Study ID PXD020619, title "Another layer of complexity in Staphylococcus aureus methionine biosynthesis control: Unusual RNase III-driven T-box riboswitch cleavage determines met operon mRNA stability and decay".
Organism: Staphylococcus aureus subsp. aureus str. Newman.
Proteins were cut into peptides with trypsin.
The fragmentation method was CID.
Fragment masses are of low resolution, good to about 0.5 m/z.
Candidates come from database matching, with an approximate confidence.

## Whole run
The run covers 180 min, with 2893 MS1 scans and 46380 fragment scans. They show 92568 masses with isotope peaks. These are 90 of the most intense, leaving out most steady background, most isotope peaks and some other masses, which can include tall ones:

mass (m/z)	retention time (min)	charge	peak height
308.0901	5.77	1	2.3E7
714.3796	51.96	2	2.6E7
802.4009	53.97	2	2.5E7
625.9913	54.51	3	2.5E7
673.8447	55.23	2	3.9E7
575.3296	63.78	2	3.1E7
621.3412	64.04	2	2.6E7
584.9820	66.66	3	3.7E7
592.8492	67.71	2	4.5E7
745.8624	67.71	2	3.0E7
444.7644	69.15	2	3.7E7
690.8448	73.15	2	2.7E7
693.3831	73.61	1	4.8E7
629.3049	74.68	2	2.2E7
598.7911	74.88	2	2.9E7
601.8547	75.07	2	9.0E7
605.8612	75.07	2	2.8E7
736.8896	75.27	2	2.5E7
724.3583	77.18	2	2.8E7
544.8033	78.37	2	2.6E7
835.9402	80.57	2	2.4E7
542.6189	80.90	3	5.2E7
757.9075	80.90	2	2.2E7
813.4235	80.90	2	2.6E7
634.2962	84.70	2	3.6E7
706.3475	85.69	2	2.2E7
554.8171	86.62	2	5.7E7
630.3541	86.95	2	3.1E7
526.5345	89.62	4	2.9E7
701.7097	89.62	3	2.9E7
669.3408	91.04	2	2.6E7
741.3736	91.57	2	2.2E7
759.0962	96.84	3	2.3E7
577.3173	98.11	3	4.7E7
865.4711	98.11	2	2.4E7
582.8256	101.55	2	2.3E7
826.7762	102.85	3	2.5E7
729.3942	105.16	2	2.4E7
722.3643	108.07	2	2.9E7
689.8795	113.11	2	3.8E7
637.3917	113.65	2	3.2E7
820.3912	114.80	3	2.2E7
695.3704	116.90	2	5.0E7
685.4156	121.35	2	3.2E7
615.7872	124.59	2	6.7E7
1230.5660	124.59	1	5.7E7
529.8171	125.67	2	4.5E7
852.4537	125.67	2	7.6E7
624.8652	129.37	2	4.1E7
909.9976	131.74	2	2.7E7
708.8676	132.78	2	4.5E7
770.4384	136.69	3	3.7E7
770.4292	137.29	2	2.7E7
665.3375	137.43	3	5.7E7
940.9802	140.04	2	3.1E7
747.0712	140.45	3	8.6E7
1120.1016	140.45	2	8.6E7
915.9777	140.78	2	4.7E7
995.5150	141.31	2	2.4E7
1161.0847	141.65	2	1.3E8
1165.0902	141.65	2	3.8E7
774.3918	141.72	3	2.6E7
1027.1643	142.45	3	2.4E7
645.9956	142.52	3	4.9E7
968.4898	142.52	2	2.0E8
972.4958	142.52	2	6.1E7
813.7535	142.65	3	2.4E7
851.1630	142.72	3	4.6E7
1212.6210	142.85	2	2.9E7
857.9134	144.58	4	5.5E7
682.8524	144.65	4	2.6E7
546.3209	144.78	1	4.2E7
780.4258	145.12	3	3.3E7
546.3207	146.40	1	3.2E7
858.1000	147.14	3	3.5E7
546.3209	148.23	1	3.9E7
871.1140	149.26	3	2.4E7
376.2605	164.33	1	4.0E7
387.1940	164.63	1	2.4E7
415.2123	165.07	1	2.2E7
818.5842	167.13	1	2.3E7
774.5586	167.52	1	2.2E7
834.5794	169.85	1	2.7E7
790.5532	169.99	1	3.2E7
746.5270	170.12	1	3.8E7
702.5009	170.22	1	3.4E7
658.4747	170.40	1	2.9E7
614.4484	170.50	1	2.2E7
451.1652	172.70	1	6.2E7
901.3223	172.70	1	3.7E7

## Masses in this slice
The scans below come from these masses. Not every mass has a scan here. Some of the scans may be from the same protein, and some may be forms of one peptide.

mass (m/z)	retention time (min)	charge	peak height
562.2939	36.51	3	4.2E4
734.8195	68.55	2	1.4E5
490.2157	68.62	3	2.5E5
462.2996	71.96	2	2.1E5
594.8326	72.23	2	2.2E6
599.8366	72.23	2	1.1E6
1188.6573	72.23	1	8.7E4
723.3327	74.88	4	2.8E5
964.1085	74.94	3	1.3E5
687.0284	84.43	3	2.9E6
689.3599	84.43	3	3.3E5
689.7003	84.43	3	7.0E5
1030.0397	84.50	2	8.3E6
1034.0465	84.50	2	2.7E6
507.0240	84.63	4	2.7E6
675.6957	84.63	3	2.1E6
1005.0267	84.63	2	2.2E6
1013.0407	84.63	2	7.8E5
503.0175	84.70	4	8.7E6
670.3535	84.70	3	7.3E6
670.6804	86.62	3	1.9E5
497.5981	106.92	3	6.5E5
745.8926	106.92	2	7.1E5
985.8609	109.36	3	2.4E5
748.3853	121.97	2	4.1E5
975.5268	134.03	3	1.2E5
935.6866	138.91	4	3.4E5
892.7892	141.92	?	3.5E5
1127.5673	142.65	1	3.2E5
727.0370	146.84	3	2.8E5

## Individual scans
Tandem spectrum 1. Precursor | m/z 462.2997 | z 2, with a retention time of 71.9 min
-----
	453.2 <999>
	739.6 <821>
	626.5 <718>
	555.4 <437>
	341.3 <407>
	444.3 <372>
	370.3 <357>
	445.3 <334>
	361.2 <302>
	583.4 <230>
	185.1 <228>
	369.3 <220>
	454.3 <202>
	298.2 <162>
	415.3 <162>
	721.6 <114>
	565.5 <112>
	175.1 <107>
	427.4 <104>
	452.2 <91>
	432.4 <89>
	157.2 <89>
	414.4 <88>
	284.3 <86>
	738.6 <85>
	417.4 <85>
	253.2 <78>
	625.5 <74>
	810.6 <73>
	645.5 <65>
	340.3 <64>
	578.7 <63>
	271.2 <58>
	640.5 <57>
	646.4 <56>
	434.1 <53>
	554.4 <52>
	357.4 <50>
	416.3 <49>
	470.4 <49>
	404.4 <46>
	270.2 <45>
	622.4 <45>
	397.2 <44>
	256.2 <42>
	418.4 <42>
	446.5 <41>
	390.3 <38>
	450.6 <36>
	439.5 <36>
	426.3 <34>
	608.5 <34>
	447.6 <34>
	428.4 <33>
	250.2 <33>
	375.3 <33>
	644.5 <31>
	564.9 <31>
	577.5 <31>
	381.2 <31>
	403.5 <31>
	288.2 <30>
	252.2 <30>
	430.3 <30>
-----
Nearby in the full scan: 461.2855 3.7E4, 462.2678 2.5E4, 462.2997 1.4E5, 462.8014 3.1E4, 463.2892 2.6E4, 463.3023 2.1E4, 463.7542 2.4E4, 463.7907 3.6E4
Annotation:
y2 +VR[Label:13C(6)15N(4)] 284.3
y3 +G 341.3
y4 +L 454.3
y5 +T 555.4
y6 +A 626.5
y7 +I 739.6
y7²⁺ 370.3
y8 +A 810.6
b3 +LAI 298.2
b4 +A 369.3
b5 +T 470.4
b6 +L 583.4
b7 +G 640.5
y6-H2O 608.5
b6-H2O 565.5
b7-H2O 622.4
a2 157.2
a3 270.2
y1 or b2 185.1
b8-H2O or y7-H2O 721.6
precursor-H2O²⁺ 453.2
Rank 1: LAIATLGVR[Label:13C(6)15N(4)], probability 99%

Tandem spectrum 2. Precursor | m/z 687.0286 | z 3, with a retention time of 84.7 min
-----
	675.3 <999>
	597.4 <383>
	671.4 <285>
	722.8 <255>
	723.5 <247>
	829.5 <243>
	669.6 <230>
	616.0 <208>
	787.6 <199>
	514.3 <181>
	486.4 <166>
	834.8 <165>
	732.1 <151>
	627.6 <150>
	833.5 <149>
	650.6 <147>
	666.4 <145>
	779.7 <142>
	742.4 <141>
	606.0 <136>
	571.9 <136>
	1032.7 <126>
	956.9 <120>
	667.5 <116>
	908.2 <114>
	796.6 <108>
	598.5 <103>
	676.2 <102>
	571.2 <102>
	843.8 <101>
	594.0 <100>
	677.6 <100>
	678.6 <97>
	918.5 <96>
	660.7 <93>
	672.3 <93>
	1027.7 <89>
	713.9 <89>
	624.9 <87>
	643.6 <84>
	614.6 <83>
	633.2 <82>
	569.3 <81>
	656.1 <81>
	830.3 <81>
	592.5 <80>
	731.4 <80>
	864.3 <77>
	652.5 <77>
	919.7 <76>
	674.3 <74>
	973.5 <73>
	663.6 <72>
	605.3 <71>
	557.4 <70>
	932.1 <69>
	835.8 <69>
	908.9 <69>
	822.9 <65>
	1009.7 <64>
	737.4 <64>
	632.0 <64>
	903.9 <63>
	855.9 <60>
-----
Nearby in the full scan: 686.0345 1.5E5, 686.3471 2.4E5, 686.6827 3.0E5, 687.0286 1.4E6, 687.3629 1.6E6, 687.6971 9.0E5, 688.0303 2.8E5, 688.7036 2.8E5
Annotation:
y4 486.4
y5 +A 557.4
y6 +N 671.4
y7 +A 742.4
y8 +S 829.5
y10²⁺ +PT 514.3
y14²⁺ 732.1
y18²⁺ 973.5
b5 597.4
b8 +GTY 918.5
b9 +N 1032.7
b11²⁺ +PT 616.0
b15²⁺ 787.6
b7-H2O 737.4
b5+i 598.5
y6+i 672.3
Rank 1: IIEQIGTYNPTSANAPEIK, probability 99%

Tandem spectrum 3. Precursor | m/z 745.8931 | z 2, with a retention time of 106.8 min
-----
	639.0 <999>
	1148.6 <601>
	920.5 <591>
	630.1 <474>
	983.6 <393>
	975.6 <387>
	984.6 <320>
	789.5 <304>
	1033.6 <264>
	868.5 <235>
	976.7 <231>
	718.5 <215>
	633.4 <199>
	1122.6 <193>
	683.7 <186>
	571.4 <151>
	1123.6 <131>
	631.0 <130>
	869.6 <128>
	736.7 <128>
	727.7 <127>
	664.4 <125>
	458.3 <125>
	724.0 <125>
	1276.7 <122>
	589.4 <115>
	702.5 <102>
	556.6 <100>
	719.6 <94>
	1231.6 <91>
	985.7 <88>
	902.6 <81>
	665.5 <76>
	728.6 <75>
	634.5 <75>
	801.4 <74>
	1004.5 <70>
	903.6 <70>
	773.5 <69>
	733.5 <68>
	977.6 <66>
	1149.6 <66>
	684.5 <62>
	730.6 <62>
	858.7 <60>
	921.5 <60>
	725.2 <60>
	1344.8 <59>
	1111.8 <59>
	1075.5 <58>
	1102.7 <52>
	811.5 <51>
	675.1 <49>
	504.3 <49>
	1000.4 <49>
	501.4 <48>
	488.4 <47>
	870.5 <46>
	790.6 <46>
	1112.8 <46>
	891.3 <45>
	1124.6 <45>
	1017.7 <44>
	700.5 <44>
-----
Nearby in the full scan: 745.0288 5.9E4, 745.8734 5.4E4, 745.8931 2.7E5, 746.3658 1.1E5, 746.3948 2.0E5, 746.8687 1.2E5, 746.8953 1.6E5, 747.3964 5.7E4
Annotation:
y5 589.4
y6 +E 718.5
y7 +A 789.5
y8 +M 920.5
y9 +I 1033.6
y10 +D 1148.6
y11 +K 1276.7
y11²⁺ 639.0
b4 458.3
b5 +I 571.4
b6 +M 702.5
b7 +A 773.5
b8 +E 902.6
b10 +AE 1102.7
b11 +E 1231.6
b12 +L 1344.8
y4-NH3 501.4
y6-H2O 700.5
y6+i 719.6
y7+i 790.6
y8+i 921.5
y10+i 1149.6
Rank 1: TLKDIMAEAEELK, probability 99%

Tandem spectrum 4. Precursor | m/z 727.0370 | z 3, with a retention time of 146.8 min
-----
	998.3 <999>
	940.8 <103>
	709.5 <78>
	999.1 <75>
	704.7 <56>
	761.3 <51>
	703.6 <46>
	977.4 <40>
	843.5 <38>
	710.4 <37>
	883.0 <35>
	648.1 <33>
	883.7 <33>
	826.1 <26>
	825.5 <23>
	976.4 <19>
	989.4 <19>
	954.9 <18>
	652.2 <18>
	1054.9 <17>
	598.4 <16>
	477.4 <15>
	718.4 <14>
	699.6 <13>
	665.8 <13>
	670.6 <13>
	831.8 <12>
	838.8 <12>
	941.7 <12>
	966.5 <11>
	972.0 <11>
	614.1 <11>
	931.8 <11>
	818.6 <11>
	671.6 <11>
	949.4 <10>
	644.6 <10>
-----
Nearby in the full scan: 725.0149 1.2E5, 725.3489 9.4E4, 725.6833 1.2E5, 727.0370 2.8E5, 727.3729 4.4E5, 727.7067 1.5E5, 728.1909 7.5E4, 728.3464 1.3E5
Annotation:
y11²⁺ 648.1
y12²⁺ +I 704.7
y13²⁺ +I 761.3
y14²⁺ +E 825.5
y15²⁺ +D 883.0
y16²⁺ +D 940.8
y17²⁺ +D 998.3
y18³⁺ +L 703.6
b15-H2O²⁺ 843.5
Rank 1: ALDDDEIIELVDKSFGMLR, probability 99%

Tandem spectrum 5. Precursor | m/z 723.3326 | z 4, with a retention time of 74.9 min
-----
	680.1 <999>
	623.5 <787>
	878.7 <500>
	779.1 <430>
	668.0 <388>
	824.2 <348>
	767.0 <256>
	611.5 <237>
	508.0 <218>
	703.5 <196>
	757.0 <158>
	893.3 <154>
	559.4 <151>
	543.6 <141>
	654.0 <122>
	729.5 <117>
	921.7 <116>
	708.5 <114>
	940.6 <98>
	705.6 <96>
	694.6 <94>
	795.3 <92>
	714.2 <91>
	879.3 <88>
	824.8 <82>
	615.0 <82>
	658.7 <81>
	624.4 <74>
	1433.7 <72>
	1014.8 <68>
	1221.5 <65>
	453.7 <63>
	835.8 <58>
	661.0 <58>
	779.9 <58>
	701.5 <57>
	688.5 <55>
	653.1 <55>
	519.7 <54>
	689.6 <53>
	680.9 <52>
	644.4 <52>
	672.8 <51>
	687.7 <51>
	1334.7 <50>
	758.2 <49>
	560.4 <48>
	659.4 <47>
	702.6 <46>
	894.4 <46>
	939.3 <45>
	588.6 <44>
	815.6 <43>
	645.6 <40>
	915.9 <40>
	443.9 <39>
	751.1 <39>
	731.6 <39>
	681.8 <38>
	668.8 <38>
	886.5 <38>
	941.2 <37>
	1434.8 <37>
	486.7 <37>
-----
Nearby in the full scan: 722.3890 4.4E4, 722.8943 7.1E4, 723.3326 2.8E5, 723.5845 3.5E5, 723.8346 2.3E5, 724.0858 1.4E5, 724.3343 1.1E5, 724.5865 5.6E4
Annotation:
y5 559.4
y7 +QK 815.6
y8 +A 886.5
y8²⁺ 443.9
y10 +GA 1014.8
y10²⁺ 508.0
y11²⁺ +A 543.6
y13²⁺ +IC[Carbamidomethyl] 680.1
y14²⁺ +V 729.5
y15²⁺ +V 779.1
y16²⁺ +L 835.8
y17²⁺ +D 893.3
y20³⁺ +HDA 703.5
y21³⁺ +C[Carbamidomethyl] 757.0
y22³⁺ +D 795.3
y24³⁺ +YS 878.7
y25³⁺ +E 921.7
b11 1221.5
b11²⁺ 611.5
b12 +L 1334.7
b12²⁺ 668.0
b13 +V 1433.7
b14²⁺ +V 767.0
b13-H2O²⁺ 708.5
b6 or y12²⁺ 623.5
y9-NH3 or y26³⁺ 940.6
y5+i 560.4
b13+i 1434.8
Rank 1: AGEYSDC[Carbamidomethyl]HDADLVVIC[Carbamidomethyl]AGAAQKPGETR, probability 99%

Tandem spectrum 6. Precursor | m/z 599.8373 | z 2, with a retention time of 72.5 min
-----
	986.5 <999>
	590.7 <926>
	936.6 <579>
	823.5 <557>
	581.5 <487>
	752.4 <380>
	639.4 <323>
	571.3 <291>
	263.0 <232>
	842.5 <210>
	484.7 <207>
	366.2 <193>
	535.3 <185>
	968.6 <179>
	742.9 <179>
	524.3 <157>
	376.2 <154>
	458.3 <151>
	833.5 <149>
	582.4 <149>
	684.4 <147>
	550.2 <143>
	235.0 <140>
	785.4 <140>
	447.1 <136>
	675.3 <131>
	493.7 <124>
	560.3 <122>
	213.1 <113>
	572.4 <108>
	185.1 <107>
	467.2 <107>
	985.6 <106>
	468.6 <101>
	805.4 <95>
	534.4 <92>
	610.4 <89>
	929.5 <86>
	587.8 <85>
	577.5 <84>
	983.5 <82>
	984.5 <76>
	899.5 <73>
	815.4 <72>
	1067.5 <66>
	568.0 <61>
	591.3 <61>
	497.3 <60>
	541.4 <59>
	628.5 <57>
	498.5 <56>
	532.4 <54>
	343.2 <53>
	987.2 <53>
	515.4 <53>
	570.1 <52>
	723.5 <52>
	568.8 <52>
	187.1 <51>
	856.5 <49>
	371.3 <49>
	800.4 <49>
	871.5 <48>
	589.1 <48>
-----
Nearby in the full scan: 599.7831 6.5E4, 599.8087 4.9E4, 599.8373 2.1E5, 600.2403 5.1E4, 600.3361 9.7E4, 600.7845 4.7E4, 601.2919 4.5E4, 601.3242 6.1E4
Annotation:
y1 +R[Label:13C(6)15N(4)] 185.1
y3 +SA 343.2
y4 +D 458.3
y5 +L 571.3
y6 +I 684.4
y7 +T 785.4
y8 +G 842.5
y9 +S 929.5
y10 +G 986.5
y10²⁺ 493.7
y11²⁺ +I 550.2
b2 +VI 213.1
b6 515.4
b7 +I 628.5
b9 +LD 856.5
y11-H2O²⁺ 541.4
b6-H2O 497.3
b7-H2O 610.4
b8-H2O 723.5
precursor-H2O²⁺ 590.7
y5+i 572.4
Rank 1: VIGSGTILDSAR[Label:13C(6)15N(4)], probability 99%

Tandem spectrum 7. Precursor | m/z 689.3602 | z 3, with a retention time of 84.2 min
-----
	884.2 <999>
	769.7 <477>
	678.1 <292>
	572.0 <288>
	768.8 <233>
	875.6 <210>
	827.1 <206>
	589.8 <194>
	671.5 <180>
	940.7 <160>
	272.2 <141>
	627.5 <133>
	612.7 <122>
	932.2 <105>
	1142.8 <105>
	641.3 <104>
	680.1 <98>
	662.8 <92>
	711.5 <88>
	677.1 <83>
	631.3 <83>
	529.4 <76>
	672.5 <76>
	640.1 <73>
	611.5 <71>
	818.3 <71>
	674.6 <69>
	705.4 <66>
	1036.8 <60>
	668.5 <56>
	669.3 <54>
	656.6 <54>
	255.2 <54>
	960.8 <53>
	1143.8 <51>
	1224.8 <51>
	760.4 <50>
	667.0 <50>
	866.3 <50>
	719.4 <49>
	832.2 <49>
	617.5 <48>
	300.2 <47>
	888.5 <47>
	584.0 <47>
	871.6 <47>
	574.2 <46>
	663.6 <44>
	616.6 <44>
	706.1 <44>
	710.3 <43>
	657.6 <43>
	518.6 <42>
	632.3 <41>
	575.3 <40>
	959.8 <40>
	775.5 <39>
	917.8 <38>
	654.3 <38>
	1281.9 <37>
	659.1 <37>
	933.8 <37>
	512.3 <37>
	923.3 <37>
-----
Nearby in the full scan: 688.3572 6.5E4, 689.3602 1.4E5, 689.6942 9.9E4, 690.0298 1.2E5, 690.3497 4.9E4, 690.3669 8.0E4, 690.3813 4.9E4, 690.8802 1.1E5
Annotation: none
Rank 1: no peptide assigned

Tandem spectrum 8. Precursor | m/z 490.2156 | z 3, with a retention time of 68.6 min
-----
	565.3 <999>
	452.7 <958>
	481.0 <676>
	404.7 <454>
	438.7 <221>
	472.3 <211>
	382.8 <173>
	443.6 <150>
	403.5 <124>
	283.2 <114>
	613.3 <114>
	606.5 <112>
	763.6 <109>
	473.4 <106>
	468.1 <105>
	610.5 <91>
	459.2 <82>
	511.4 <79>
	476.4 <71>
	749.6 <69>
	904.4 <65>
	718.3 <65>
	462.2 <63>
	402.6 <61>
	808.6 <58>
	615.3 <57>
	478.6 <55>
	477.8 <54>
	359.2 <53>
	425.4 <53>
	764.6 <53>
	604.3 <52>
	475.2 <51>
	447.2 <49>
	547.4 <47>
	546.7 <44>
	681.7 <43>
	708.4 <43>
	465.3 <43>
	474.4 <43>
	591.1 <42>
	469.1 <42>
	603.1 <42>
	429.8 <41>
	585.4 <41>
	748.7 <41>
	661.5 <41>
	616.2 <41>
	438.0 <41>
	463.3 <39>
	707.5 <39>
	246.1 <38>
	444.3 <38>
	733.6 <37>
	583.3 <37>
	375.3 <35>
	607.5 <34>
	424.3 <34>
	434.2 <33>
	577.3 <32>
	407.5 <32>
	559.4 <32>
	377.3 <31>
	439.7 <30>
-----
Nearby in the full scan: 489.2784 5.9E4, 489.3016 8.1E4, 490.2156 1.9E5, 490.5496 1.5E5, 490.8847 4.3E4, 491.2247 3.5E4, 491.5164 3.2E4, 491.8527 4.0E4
Annotation:
y4 468.1
y5 +P 565.3
y5²⁺ 283.2
y7²⁺ +GW 404.7
b6 718.3
b7 +W 904.4
b7²⁺ 452.7
y5-H2O 547.4
b7-H2O²⁺ 443.6
y4+i 469.1
Rank 1: FHSEC[Carbamidomethyl]GWPSFSK, probability 90%

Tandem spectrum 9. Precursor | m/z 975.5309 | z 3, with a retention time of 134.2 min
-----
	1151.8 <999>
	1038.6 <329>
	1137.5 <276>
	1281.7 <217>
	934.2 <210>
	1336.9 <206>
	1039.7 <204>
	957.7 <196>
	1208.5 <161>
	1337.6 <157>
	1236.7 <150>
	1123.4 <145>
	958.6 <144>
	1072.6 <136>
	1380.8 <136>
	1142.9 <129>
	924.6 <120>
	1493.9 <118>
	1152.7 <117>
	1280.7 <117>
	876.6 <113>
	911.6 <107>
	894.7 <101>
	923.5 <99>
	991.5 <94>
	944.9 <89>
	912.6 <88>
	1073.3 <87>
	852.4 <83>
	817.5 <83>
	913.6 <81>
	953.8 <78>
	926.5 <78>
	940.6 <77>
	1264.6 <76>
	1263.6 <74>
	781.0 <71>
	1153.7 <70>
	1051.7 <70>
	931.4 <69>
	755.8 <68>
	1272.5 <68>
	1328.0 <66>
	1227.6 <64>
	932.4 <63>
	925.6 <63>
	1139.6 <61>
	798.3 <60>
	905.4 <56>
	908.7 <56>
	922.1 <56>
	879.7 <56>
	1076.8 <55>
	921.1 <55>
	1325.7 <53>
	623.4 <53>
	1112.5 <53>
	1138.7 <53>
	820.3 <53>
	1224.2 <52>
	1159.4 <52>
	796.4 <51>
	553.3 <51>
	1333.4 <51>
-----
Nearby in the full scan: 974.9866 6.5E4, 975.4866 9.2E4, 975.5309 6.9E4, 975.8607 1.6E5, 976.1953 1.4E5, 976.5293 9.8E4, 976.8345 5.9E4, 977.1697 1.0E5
Annotation:
y18²⁺ 934.2
y19²⁺ +N 991.5
y20²⁺ +Y 1072.6
y21²⁺ +T 1123.4
y22²⁺ +G 1151.8
y23²⁺ +I 1208.5
y24²⁺ +Q 1272.5
y25²⁺ +E 1336.9
b5 623.4
b25²⁺ 1333.4
y17-H2O²⁺ 876.6
b8-H2O 926.5
b10-H2O 1137.5
b26-H2O²⁺ 1380.8
b10-H2O+i 1138.7
Rank 1: [Delta:H(2)C(2)]-IIEQIGTYNPTSANAPEIKVDEALALK, probability 35%

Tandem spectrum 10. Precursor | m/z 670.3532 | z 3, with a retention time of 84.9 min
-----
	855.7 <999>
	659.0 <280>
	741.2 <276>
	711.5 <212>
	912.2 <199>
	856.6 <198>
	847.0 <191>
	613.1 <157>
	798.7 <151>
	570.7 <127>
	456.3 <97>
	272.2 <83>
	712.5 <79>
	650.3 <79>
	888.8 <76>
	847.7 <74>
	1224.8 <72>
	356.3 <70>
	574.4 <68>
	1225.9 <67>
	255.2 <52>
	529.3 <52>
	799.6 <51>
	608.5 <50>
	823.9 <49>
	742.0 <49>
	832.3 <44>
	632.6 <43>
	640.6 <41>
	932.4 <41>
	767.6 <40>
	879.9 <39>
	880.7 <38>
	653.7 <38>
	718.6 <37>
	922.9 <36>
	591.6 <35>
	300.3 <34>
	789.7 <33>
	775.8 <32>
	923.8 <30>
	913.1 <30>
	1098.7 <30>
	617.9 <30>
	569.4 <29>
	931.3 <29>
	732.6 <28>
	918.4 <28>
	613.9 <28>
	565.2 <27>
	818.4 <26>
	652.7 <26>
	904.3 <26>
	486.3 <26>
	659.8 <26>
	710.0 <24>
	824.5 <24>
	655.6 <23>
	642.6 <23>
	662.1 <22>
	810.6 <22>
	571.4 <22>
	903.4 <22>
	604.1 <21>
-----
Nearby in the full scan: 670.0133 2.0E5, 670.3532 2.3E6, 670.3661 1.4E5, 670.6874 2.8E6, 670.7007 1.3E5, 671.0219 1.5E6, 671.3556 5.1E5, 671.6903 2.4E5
Annotation:
y5 574.4
y6 +H 711.5
y7 +V 810.6
y8²⁺ +T 456.3
y11 +PTD 1224.8
y11²⁺ 613.1
y14²⁺ +GAK 741.2
y15²⁺ +D 798.7
y16²⁺ +N 855.7
y16³⁺ 570.7
y17²⁺ +L 912.2
b2 +WL 300.3
b4 +ND 529.3
b10 1098.7
a2 272.2
y11+i 1225.9
Rank 1: WLNDGAKPTDTVHNILSK, probability 99%

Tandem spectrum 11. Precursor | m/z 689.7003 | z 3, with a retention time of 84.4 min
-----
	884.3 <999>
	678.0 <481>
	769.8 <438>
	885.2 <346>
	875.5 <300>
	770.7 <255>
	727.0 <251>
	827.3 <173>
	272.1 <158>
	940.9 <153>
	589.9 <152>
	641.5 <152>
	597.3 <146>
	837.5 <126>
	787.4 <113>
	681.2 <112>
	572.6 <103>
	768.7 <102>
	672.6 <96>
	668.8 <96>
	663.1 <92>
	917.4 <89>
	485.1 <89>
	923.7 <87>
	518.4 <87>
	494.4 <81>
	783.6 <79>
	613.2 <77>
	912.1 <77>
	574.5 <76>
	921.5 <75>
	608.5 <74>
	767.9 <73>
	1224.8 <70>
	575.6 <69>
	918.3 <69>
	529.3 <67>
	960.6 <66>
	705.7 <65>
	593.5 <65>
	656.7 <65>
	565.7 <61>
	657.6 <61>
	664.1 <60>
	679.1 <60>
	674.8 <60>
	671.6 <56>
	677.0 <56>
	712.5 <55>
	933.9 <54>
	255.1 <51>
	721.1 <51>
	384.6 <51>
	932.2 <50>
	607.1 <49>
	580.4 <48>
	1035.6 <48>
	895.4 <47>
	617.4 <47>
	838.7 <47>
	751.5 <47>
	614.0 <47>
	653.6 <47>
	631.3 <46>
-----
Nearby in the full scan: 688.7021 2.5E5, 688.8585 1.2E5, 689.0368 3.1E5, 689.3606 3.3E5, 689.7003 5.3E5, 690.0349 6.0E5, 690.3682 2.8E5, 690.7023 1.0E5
Compared with scan 2, the neutral mass is about 8.02 Da heavier. Recurring here: scan 2's b5 and b15²⁺. Shifted by that mass, divided by the ion's charge: that scan's y4 to 494.4, y8 to 837.5, y10²⁺ to 518.4.
Annotation:
y4 494.4
y8 837.5
y10 +PT 1035.6
y10²⁺ 518.4
b5 597.3
b15²⁺ 787.4
y14-H2O²⁺ 727.0
b5-NH3 580.4
y8+i 838.7
Rank 1: IIEQIGTYNPTSANAPEIK[Label:13C(6)15N(2)], probability 90%

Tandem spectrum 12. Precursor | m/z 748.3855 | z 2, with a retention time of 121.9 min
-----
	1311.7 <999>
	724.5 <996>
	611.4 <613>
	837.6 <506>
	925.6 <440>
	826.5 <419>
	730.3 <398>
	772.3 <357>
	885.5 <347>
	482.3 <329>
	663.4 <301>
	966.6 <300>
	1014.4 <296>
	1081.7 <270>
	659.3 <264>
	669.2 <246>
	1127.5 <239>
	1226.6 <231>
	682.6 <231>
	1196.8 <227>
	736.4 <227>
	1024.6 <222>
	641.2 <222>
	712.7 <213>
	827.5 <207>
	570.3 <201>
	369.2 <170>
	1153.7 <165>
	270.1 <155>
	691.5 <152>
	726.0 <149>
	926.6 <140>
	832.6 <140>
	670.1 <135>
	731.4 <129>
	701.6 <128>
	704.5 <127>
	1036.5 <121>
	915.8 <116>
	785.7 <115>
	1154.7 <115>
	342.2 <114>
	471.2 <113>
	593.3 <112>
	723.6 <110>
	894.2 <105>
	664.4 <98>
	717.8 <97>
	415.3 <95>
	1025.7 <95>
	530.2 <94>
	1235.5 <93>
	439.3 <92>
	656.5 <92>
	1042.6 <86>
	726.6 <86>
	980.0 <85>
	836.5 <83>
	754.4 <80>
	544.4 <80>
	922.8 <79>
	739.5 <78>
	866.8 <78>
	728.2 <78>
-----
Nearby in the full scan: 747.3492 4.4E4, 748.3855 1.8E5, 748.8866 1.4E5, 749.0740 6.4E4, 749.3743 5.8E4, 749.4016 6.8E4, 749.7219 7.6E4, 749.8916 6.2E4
Annotation:
y2 +DK[Label:13C(6)15N(2)] 270.1
y3 +V 369.2
y4 +L 482.3
y5 +E 611.4
y6 +I 724.5
y7 +I 837.6
y8 +E 966.6
y9 +D 1081.7
y10 +D 1196.8
y11 +D 1311.7
y11²⁺ 656.5
b4 415.3
b5 +D 530.2
b6 +E 659.3
b7 +I 772.3
b8 +I 885.5
b9 +E 1014.4
b10 +L 1127.5
b11 +V 1226.6
y5-H2O 593.3
b7-H2O 754.4
precursor-H2O²⁺ 739.5
Rank 1: ALDDDEIIELVDK[Label:13C(6)15N(2)], probability 99%

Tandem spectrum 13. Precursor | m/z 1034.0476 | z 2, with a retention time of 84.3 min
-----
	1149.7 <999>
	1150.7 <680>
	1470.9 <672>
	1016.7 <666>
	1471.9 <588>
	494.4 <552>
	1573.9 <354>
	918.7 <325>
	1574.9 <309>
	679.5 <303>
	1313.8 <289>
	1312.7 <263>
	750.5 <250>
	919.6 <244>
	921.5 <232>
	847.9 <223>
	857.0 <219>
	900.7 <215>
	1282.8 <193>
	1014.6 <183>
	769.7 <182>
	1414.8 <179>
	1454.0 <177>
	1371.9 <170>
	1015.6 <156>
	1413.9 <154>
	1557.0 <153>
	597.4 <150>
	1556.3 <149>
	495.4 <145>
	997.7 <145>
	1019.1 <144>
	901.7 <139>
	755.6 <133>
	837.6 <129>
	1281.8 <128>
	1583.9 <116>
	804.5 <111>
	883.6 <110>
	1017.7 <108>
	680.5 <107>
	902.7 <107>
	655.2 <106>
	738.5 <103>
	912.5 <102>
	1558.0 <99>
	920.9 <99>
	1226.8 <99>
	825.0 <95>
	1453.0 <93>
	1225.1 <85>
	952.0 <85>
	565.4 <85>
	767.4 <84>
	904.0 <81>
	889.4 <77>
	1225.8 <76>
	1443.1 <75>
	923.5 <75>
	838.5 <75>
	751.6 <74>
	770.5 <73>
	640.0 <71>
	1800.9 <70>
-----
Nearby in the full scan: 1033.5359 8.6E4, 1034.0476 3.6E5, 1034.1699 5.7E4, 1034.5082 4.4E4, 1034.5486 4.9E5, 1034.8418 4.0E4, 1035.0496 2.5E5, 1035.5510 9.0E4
The same neutral mass as scan 11, in a different charge state and at about the same time. The peaks in common include scan 11's b5, y4 and y8.
Annotation:
y4 494.4
y5 +A 565.4
y6 +N 679.5
y7 +A 750.5
y8 +S 837.6
y11 +NPT 1149.7
y12 +Y 1312.7
y13 +T 1413.9
y14 +G 1470.9
y15 +I 1583.9
b5 597.4
b7 +GT 755.6
b8 +Y 918.7
b15 1573.9
b7-NH3 738.5
b8-H2O 900.7
b9-H2O 1014.6
b13-NH3 1371.9
y4+i 495.4
y6+i 680.5
y7+i 751.6
y8+i 838.5
b8+i 919.6
y11+i 1150.7
y14+i 1471.9
b15+i 1574.9
Rank 1: IIEQIGTYNPTSANAPEIK[Label:13C(6)15N(2)], probability 99%

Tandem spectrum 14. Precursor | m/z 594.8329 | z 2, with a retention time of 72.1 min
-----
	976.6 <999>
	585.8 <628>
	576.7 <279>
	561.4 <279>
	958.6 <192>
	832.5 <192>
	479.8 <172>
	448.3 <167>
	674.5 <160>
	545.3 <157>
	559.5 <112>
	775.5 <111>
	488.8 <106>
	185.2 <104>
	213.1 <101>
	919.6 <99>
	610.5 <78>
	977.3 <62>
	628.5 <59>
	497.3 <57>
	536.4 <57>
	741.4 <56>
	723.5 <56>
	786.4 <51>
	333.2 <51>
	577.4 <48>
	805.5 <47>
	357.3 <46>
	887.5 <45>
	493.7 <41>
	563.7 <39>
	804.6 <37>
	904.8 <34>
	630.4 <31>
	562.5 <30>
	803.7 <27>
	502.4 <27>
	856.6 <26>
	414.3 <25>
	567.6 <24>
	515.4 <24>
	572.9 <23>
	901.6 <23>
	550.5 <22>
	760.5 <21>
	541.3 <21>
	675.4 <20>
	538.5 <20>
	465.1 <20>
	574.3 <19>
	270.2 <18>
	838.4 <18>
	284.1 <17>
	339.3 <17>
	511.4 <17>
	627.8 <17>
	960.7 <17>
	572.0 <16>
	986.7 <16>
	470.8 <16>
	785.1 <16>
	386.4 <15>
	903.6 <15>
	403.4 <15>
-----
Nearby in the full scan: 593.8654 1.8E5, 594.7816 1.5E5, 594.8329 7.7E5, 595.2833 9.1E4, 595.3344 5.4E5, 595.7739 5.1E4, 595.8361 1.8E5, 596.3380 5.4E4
Against scan 6, the neutral mass is about 10.01 Da lighter. Shared peaks include that scan's b2, b6, b7 and b9. Moved by the same mass: scan 6's y3 to 333.2, y4 to 448.3, y5 to 561.4, y6 to 674.5, y7 to 775.5.
Annotation:
y3 +SAR 333.2
y4 +D 448.3
y5 +L 561.4
y6 +I 674.5
y7 +T 775.5
y8 +G 832.5
y9 +S 919.6
y10 +G 976.6
y10²⁺ 488.8
y11²⁺ +I 545.3
b2 +VI 213.1
b3 +G 270.2
b4 +S 357.3
b5 +G 414.3
b6 +T 515.4
b7 +I 628.5
b8 +L 741.4
b9 +D 856.6
y9-H2O 901.6
y10-H2O 958.6
b4-H2O 339.3
b6-H2O 497.3
b7-H2O 610.5
b8-H2O 723.5
a2 185.2
precursor-H2O²⁺ 585.8
y5+i 562.5
y6+i 675.4
Rank 1: VIGSGTILDSAR, probability 99%

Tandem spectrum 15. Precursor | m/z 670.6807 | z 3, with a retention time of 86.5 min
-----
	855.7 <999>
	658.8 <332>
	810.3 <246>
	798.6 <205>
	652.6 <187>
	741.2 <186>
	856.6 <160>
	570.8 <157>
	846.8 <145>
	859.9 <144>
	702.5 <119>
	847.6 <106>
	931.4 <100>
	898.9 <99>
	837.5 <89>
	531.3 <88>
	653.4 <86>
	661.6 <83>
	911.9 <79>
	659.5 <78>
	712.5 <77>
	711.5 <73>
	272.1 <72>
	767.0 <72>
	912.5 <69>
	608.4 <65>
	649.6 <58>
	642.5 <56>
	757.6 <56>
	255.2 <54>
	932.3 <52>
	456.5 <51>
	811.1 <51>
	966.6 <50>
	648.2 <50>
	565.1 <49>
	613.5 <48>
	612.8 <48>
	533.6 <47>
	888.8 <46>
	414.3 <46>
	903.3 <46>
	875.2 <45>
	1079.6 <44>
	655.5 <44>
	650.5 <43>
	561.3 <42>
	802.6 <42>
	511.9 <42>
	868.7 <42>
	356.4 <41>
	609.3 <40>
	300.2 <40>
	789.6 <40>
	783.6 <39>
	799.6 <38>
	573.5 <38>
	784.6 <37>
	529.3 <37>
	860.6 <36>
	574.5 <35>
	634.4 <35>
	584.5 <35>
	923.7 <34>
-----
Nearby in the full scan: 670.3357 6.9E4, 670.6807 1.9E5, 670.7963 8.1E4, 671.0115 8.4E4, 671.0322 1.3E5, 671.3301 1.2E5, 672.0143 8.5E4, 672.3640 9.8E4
Compared with scan 10, this peptide measures about 0.98 Da heavier. The peaks in common include that scan's b2, y6, y7, y14²⁺, y15²⁺, y16²⁺ and y17²⁺.
Annotation:
y6 711.5
y7 +V 810.3
y13²⁺ 712.5
y14²⁺ +G 741.2
y15²⁺ +D 798.6
y16²⁺ +N[Deamidated] 855.7
y17²⁺ +L 912.5
b2 +WL 300.2
a2 272.1
Rank 1: WLN[Deamidated]DGAKPTDTVHNILSK, probability 55% / WLNDGAKPTDTVHN[Deamidated]ILSK, probability 10%
Same sequence; the site is what is uncertain.

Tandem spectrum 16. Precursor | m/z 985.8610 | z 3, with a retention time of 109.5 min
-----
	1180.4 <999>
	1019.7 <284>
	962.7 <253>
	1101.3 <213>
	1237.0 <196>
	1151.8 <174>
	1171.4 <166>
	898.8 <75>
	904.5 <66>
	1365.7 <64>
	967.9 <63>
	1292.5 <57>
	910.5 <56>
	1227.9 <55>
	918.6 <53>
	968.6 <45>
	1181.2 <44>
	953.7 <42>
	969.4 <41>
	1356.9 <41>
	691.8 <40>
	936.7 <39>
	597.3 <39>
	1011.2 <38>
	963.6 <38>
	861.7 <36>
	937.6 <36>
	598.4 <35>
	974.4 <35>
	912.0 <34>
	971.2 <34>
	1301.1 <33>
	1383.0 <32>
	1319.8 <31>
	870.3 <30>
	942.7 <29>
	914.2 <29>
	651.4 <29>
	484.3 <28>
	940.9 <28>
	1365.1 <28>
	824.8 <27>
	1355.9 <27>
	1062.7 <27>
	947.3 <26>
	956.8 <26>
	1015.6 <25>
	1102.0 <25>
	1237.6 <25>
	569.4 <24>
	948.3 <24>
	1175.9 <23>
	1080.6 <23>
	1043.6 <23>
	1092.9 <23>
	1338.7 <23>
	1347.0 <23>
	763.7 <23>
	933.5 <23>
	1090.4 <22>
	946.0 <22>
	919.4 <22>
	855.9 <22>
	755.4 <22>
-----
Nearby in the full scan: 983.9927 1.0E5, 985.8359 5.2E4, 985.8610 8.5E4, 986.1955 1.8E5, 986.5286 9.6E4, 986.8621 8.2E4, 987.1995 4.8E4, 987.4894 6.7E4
Annotation:
y9 1043.6
y17²⁺ 914.2
y18²⁺ +P 962.7
y19²⁺ +N 1019.7
y20²⁺ +Y 1101.3
y21²⁺ +T 1151.8
y22²⁺ +G 1180.4
y23²⁺ +I 1237.0
b4 484.3
b5 +I 597.3
b7 +GT 755.4
b8 +Y 918.6
y22-H2O²⁺ 1171.4
b8+i 919.4
Rank 1: IIEQIGTYNPTSANAPEIK[Carbamidomethyl]VDEALALK, probability 15% / IIEQIGTYNPTSANAPEIKVDE[Carbamidomethyl]ALALK, probability 10% / IIEQIGTYNPTSANAPEIKVD[Carbamidomethyl]EALALK, probability 5%
Same sequence; the site is what is uncertain.

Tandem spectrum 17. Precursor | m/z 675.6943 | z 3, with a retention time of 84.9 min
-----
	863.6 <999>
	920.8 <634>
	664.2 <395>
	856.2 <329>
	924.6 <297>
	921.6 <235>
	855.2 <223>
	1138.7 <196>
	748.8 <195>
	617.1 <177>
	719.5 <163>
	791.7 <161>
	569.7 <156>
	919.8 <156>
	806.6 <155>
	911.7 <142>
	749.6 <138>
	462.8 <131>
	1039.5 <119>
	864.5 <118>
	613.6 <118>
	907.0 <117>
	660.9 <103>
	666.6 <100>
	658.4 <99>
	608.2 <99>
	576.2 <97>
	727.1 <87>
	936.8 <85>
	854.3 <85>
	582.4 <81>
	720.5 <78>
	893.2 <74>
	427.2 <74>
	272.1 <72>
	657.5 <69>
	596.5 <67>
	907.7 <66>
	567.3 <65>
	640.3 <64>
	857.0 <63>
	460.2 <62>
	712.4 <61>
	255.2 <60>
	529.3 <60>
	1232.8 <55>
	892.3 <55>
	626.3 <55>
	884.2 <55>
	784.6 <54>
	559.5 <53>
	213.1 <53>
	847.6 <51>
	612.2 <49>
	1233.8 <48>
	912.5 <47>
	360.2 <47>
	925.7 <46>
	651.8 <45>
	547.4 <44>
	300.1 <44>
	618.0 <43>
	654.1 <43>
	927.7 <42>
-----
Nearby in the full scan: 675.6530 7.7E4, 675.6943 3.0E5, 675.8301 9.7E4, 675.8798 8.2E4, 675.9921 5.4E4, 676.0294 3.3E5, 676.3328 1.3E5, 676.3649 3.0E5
Against scan 10, this peptide measures about 16.02 Da heavier. Shared peaks include that scan's b2 and b4. Shifted by that mass, divided by the ion's charge: that scan's y14²⁺ to 748.8, y15²⁺ to 806.6, y16²⁺ to 863.6, y16³⁺ to 576.2.
Annotation:
y5 582.4
y6 +H 719.5
y6²⁺ 360.2
y11 1232.8
y11²⁺ 617.1
y14²⁺ +GAK[Label:13C(6)15N(2)] 748.8
y15²⁺ +D 806.6
y16²⁺ +N 863.6
y16³⁺ 576.2
b2 +WL 300.1
b4 +ND 529.3
b6 +GA 657.5
b12²⁺ 654.1
b6-NH3 640.3
a2 272.1
y17²⁺ or y8 919.8
y11+i 1233.8
Rank 1: WLNDGAK[Label:13C(6)15N(2)]PTDTVHNILSK[Label:13C(6)15N(2)], probability 99%

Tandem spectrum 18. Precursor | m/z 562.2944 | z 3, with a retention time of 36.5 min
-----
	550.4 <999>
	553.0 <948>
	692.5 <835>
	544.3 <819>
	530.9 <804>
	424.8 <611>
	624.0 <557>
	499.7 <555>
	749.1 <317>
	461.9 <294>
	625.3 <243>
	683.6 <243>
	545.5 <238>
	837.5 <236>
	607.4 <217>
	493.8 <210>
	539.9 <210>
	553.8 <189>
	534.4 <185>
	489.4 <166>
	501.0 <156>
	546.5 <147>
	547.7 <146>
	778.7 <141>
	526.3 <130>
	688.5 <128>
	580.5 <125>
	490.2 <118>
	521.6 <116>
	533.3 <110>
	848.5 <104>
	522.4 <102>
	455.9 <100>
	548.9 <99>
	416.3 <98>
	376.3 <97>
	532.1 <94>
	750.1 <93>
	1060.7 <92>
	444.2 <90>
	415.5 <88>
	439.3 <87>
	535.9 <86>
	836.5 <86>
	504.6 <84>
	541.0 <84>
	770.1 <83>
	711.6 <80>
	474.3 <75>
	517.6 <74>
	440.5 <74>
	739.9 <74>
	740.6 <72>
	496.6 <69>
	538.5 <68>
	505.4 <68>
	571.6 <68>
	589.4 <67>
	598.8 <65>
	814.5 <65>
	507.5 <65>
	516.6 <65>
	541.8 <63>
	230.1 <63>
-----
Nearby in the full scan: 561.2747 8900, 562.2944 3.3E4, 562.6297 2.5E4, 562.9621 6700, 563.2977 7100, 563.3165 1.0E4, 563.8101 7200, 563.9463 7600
Annotation:
y3 +TKK 376.3
y4 +I 489.4
y6 +QA 688.5
y7 +C[Carbamidomethyl] 848.5
y7²⁺ 424.8
y9 +PD 1060.7
y9²⁺ 530.9
y10²⁺ +V 580.5
y11²⁺ +S 624.0
y12²⁺ +H 692.5
y13²⁺ +L 749.1
b4 439.3
b5 +S 526.3
b6 +V 625.3
b8 +PD 837.5
b11²⁺ +C[Carbamidomethyl]QA 598.8
b14²⁺ +ITK 770.1
y10-H2O²⁺ 571.6
y13-H2O²⁺ 739.9
b6-H2O 607.4
Rank 1: STLHSVPDC[Carbamidomethyl]QAITKK, probability 99%

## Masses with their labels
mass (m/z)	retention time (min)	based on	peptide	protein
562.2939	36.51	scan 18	STLHSVPDC[Carbamidomethyl]QAITKK	Uncharacterized protein (A0A0H3KCS1)
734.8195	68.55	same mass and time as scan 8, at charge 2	FHSEC[Carbamidomethyl]GWPSFSK	msrB
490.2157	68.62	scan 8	FHSEC[Carbamidomethyl]GWPSFSK	msrB
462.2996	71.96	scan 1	LAIATLGVR[Label:13C(6)15N(4)]	nagD
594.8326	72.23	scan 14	VIGSGTILDSAR	ldh1
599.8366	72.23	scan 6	VIGSGTILDSAR[Label:13C(6)15N(4)]	ldh1
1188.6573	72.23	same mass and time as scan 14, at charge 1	VIGSGTILDSAR	ldh1
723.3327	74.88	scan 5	AGEYSDC[Carbamidomethyl]HDADLVVIC[Carbamidomethyl]AGAAQKPGETR	ldh1
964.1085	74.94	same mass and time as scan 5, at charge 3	AGEYSDC[Carbamidomethyl]HDADLVVIC[Carbamidomethyl]AGAAQKPGETR	ldh1
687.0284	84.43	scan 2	IIEQIGTYNPTSANAPEIK	rpsP
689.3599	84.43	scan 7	unknown	-
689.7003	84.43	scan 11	IIEQIGTYNPTSANAPEIK[Label:13C(6)15N(2)]	rpsP
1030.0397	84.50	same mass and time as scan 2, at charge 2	IIEQIGTYNPTSANAPEIK	rpsP
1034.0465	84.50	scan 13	IIEQIGTYNPTSANAPEIK[Label:13C(6)15N(2)]	rpsP
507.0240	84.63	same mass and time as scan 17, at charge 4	WLNDGAK[Label:13C(6)15N(2)]PTDTVHNILSK[Label:13C(6)15N(2)]	rpsP
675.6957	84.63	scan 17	WLNDGAK[Label:13C(6)15N(2)]PTDTVHNILSK[Label:13C(6)15N(2)]	rpsP
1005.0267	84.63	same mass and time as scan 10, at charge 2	WLNDGAKPTDTVHNILSK	rpsP
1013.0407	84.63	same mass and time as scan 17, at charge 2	WLNDGAK[Label:13C(6)15N(2)]PTDTVHNILSK[Label:13C(6)15N(2)]	rpsP
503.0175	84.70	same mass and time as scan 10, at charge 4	WLNDGAKPTDTVHNILSK	rpsP
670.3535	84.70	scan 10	WLNDGAKPTDTVHNILSK	rpsP
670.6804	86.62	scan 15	WLN[Deamidated]DGAKPTDTVHNILSK (uncertain)	rpsP, if the peptide is right
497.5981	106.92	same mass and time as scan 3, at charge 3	TLKDIMAEAEELK	ldh1
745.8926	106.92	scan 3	TLKDIMAEAEELK	ldh1
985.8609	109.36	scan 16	IIEQIGTYNPTSANAPEIK[Carbamidomethyl]VDEALALK (only a guess)	rpsP, if the peptide is right
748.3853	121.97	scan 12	ALDDDEIIELVDK[Label:13C(6)15N(2)]	msrB
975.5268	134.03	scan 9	[Delta:H(2)C(2)]-IIEQIGTYNPTSANAPEIKVDEALALK (only a guess)	rpsP, if the peptide is right
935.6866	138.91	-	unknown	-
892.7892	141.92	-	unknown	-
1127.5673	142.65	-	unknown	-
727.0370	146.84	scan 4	ALDDDEIIELVDKSFGMLR	msrB

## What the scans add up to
- Scans 2, 10, 11, 13 and 17: 2 peptides of Small ribosomal subunit protein bS16 (rpsP, A6QGD8). These scans cover residues 33-51 and 60-77 of its 91 residues. Scans 9, 15 and 16 may belong here too.
- Scans 3, 5, 6 and 14: 3 peptides of L-lactate dehydrogenase 1 (ldh1, A6QDL6). These scans cover residues 66-92, 144-155 and 305-317 of its 317 residues.
- Scans 4, 8 and 12: 3 peptides of Peptide methionine sulfoxide reductase MsrB (msrB, A6QGX4). These scans cover residues 55-85 of its 142 residues.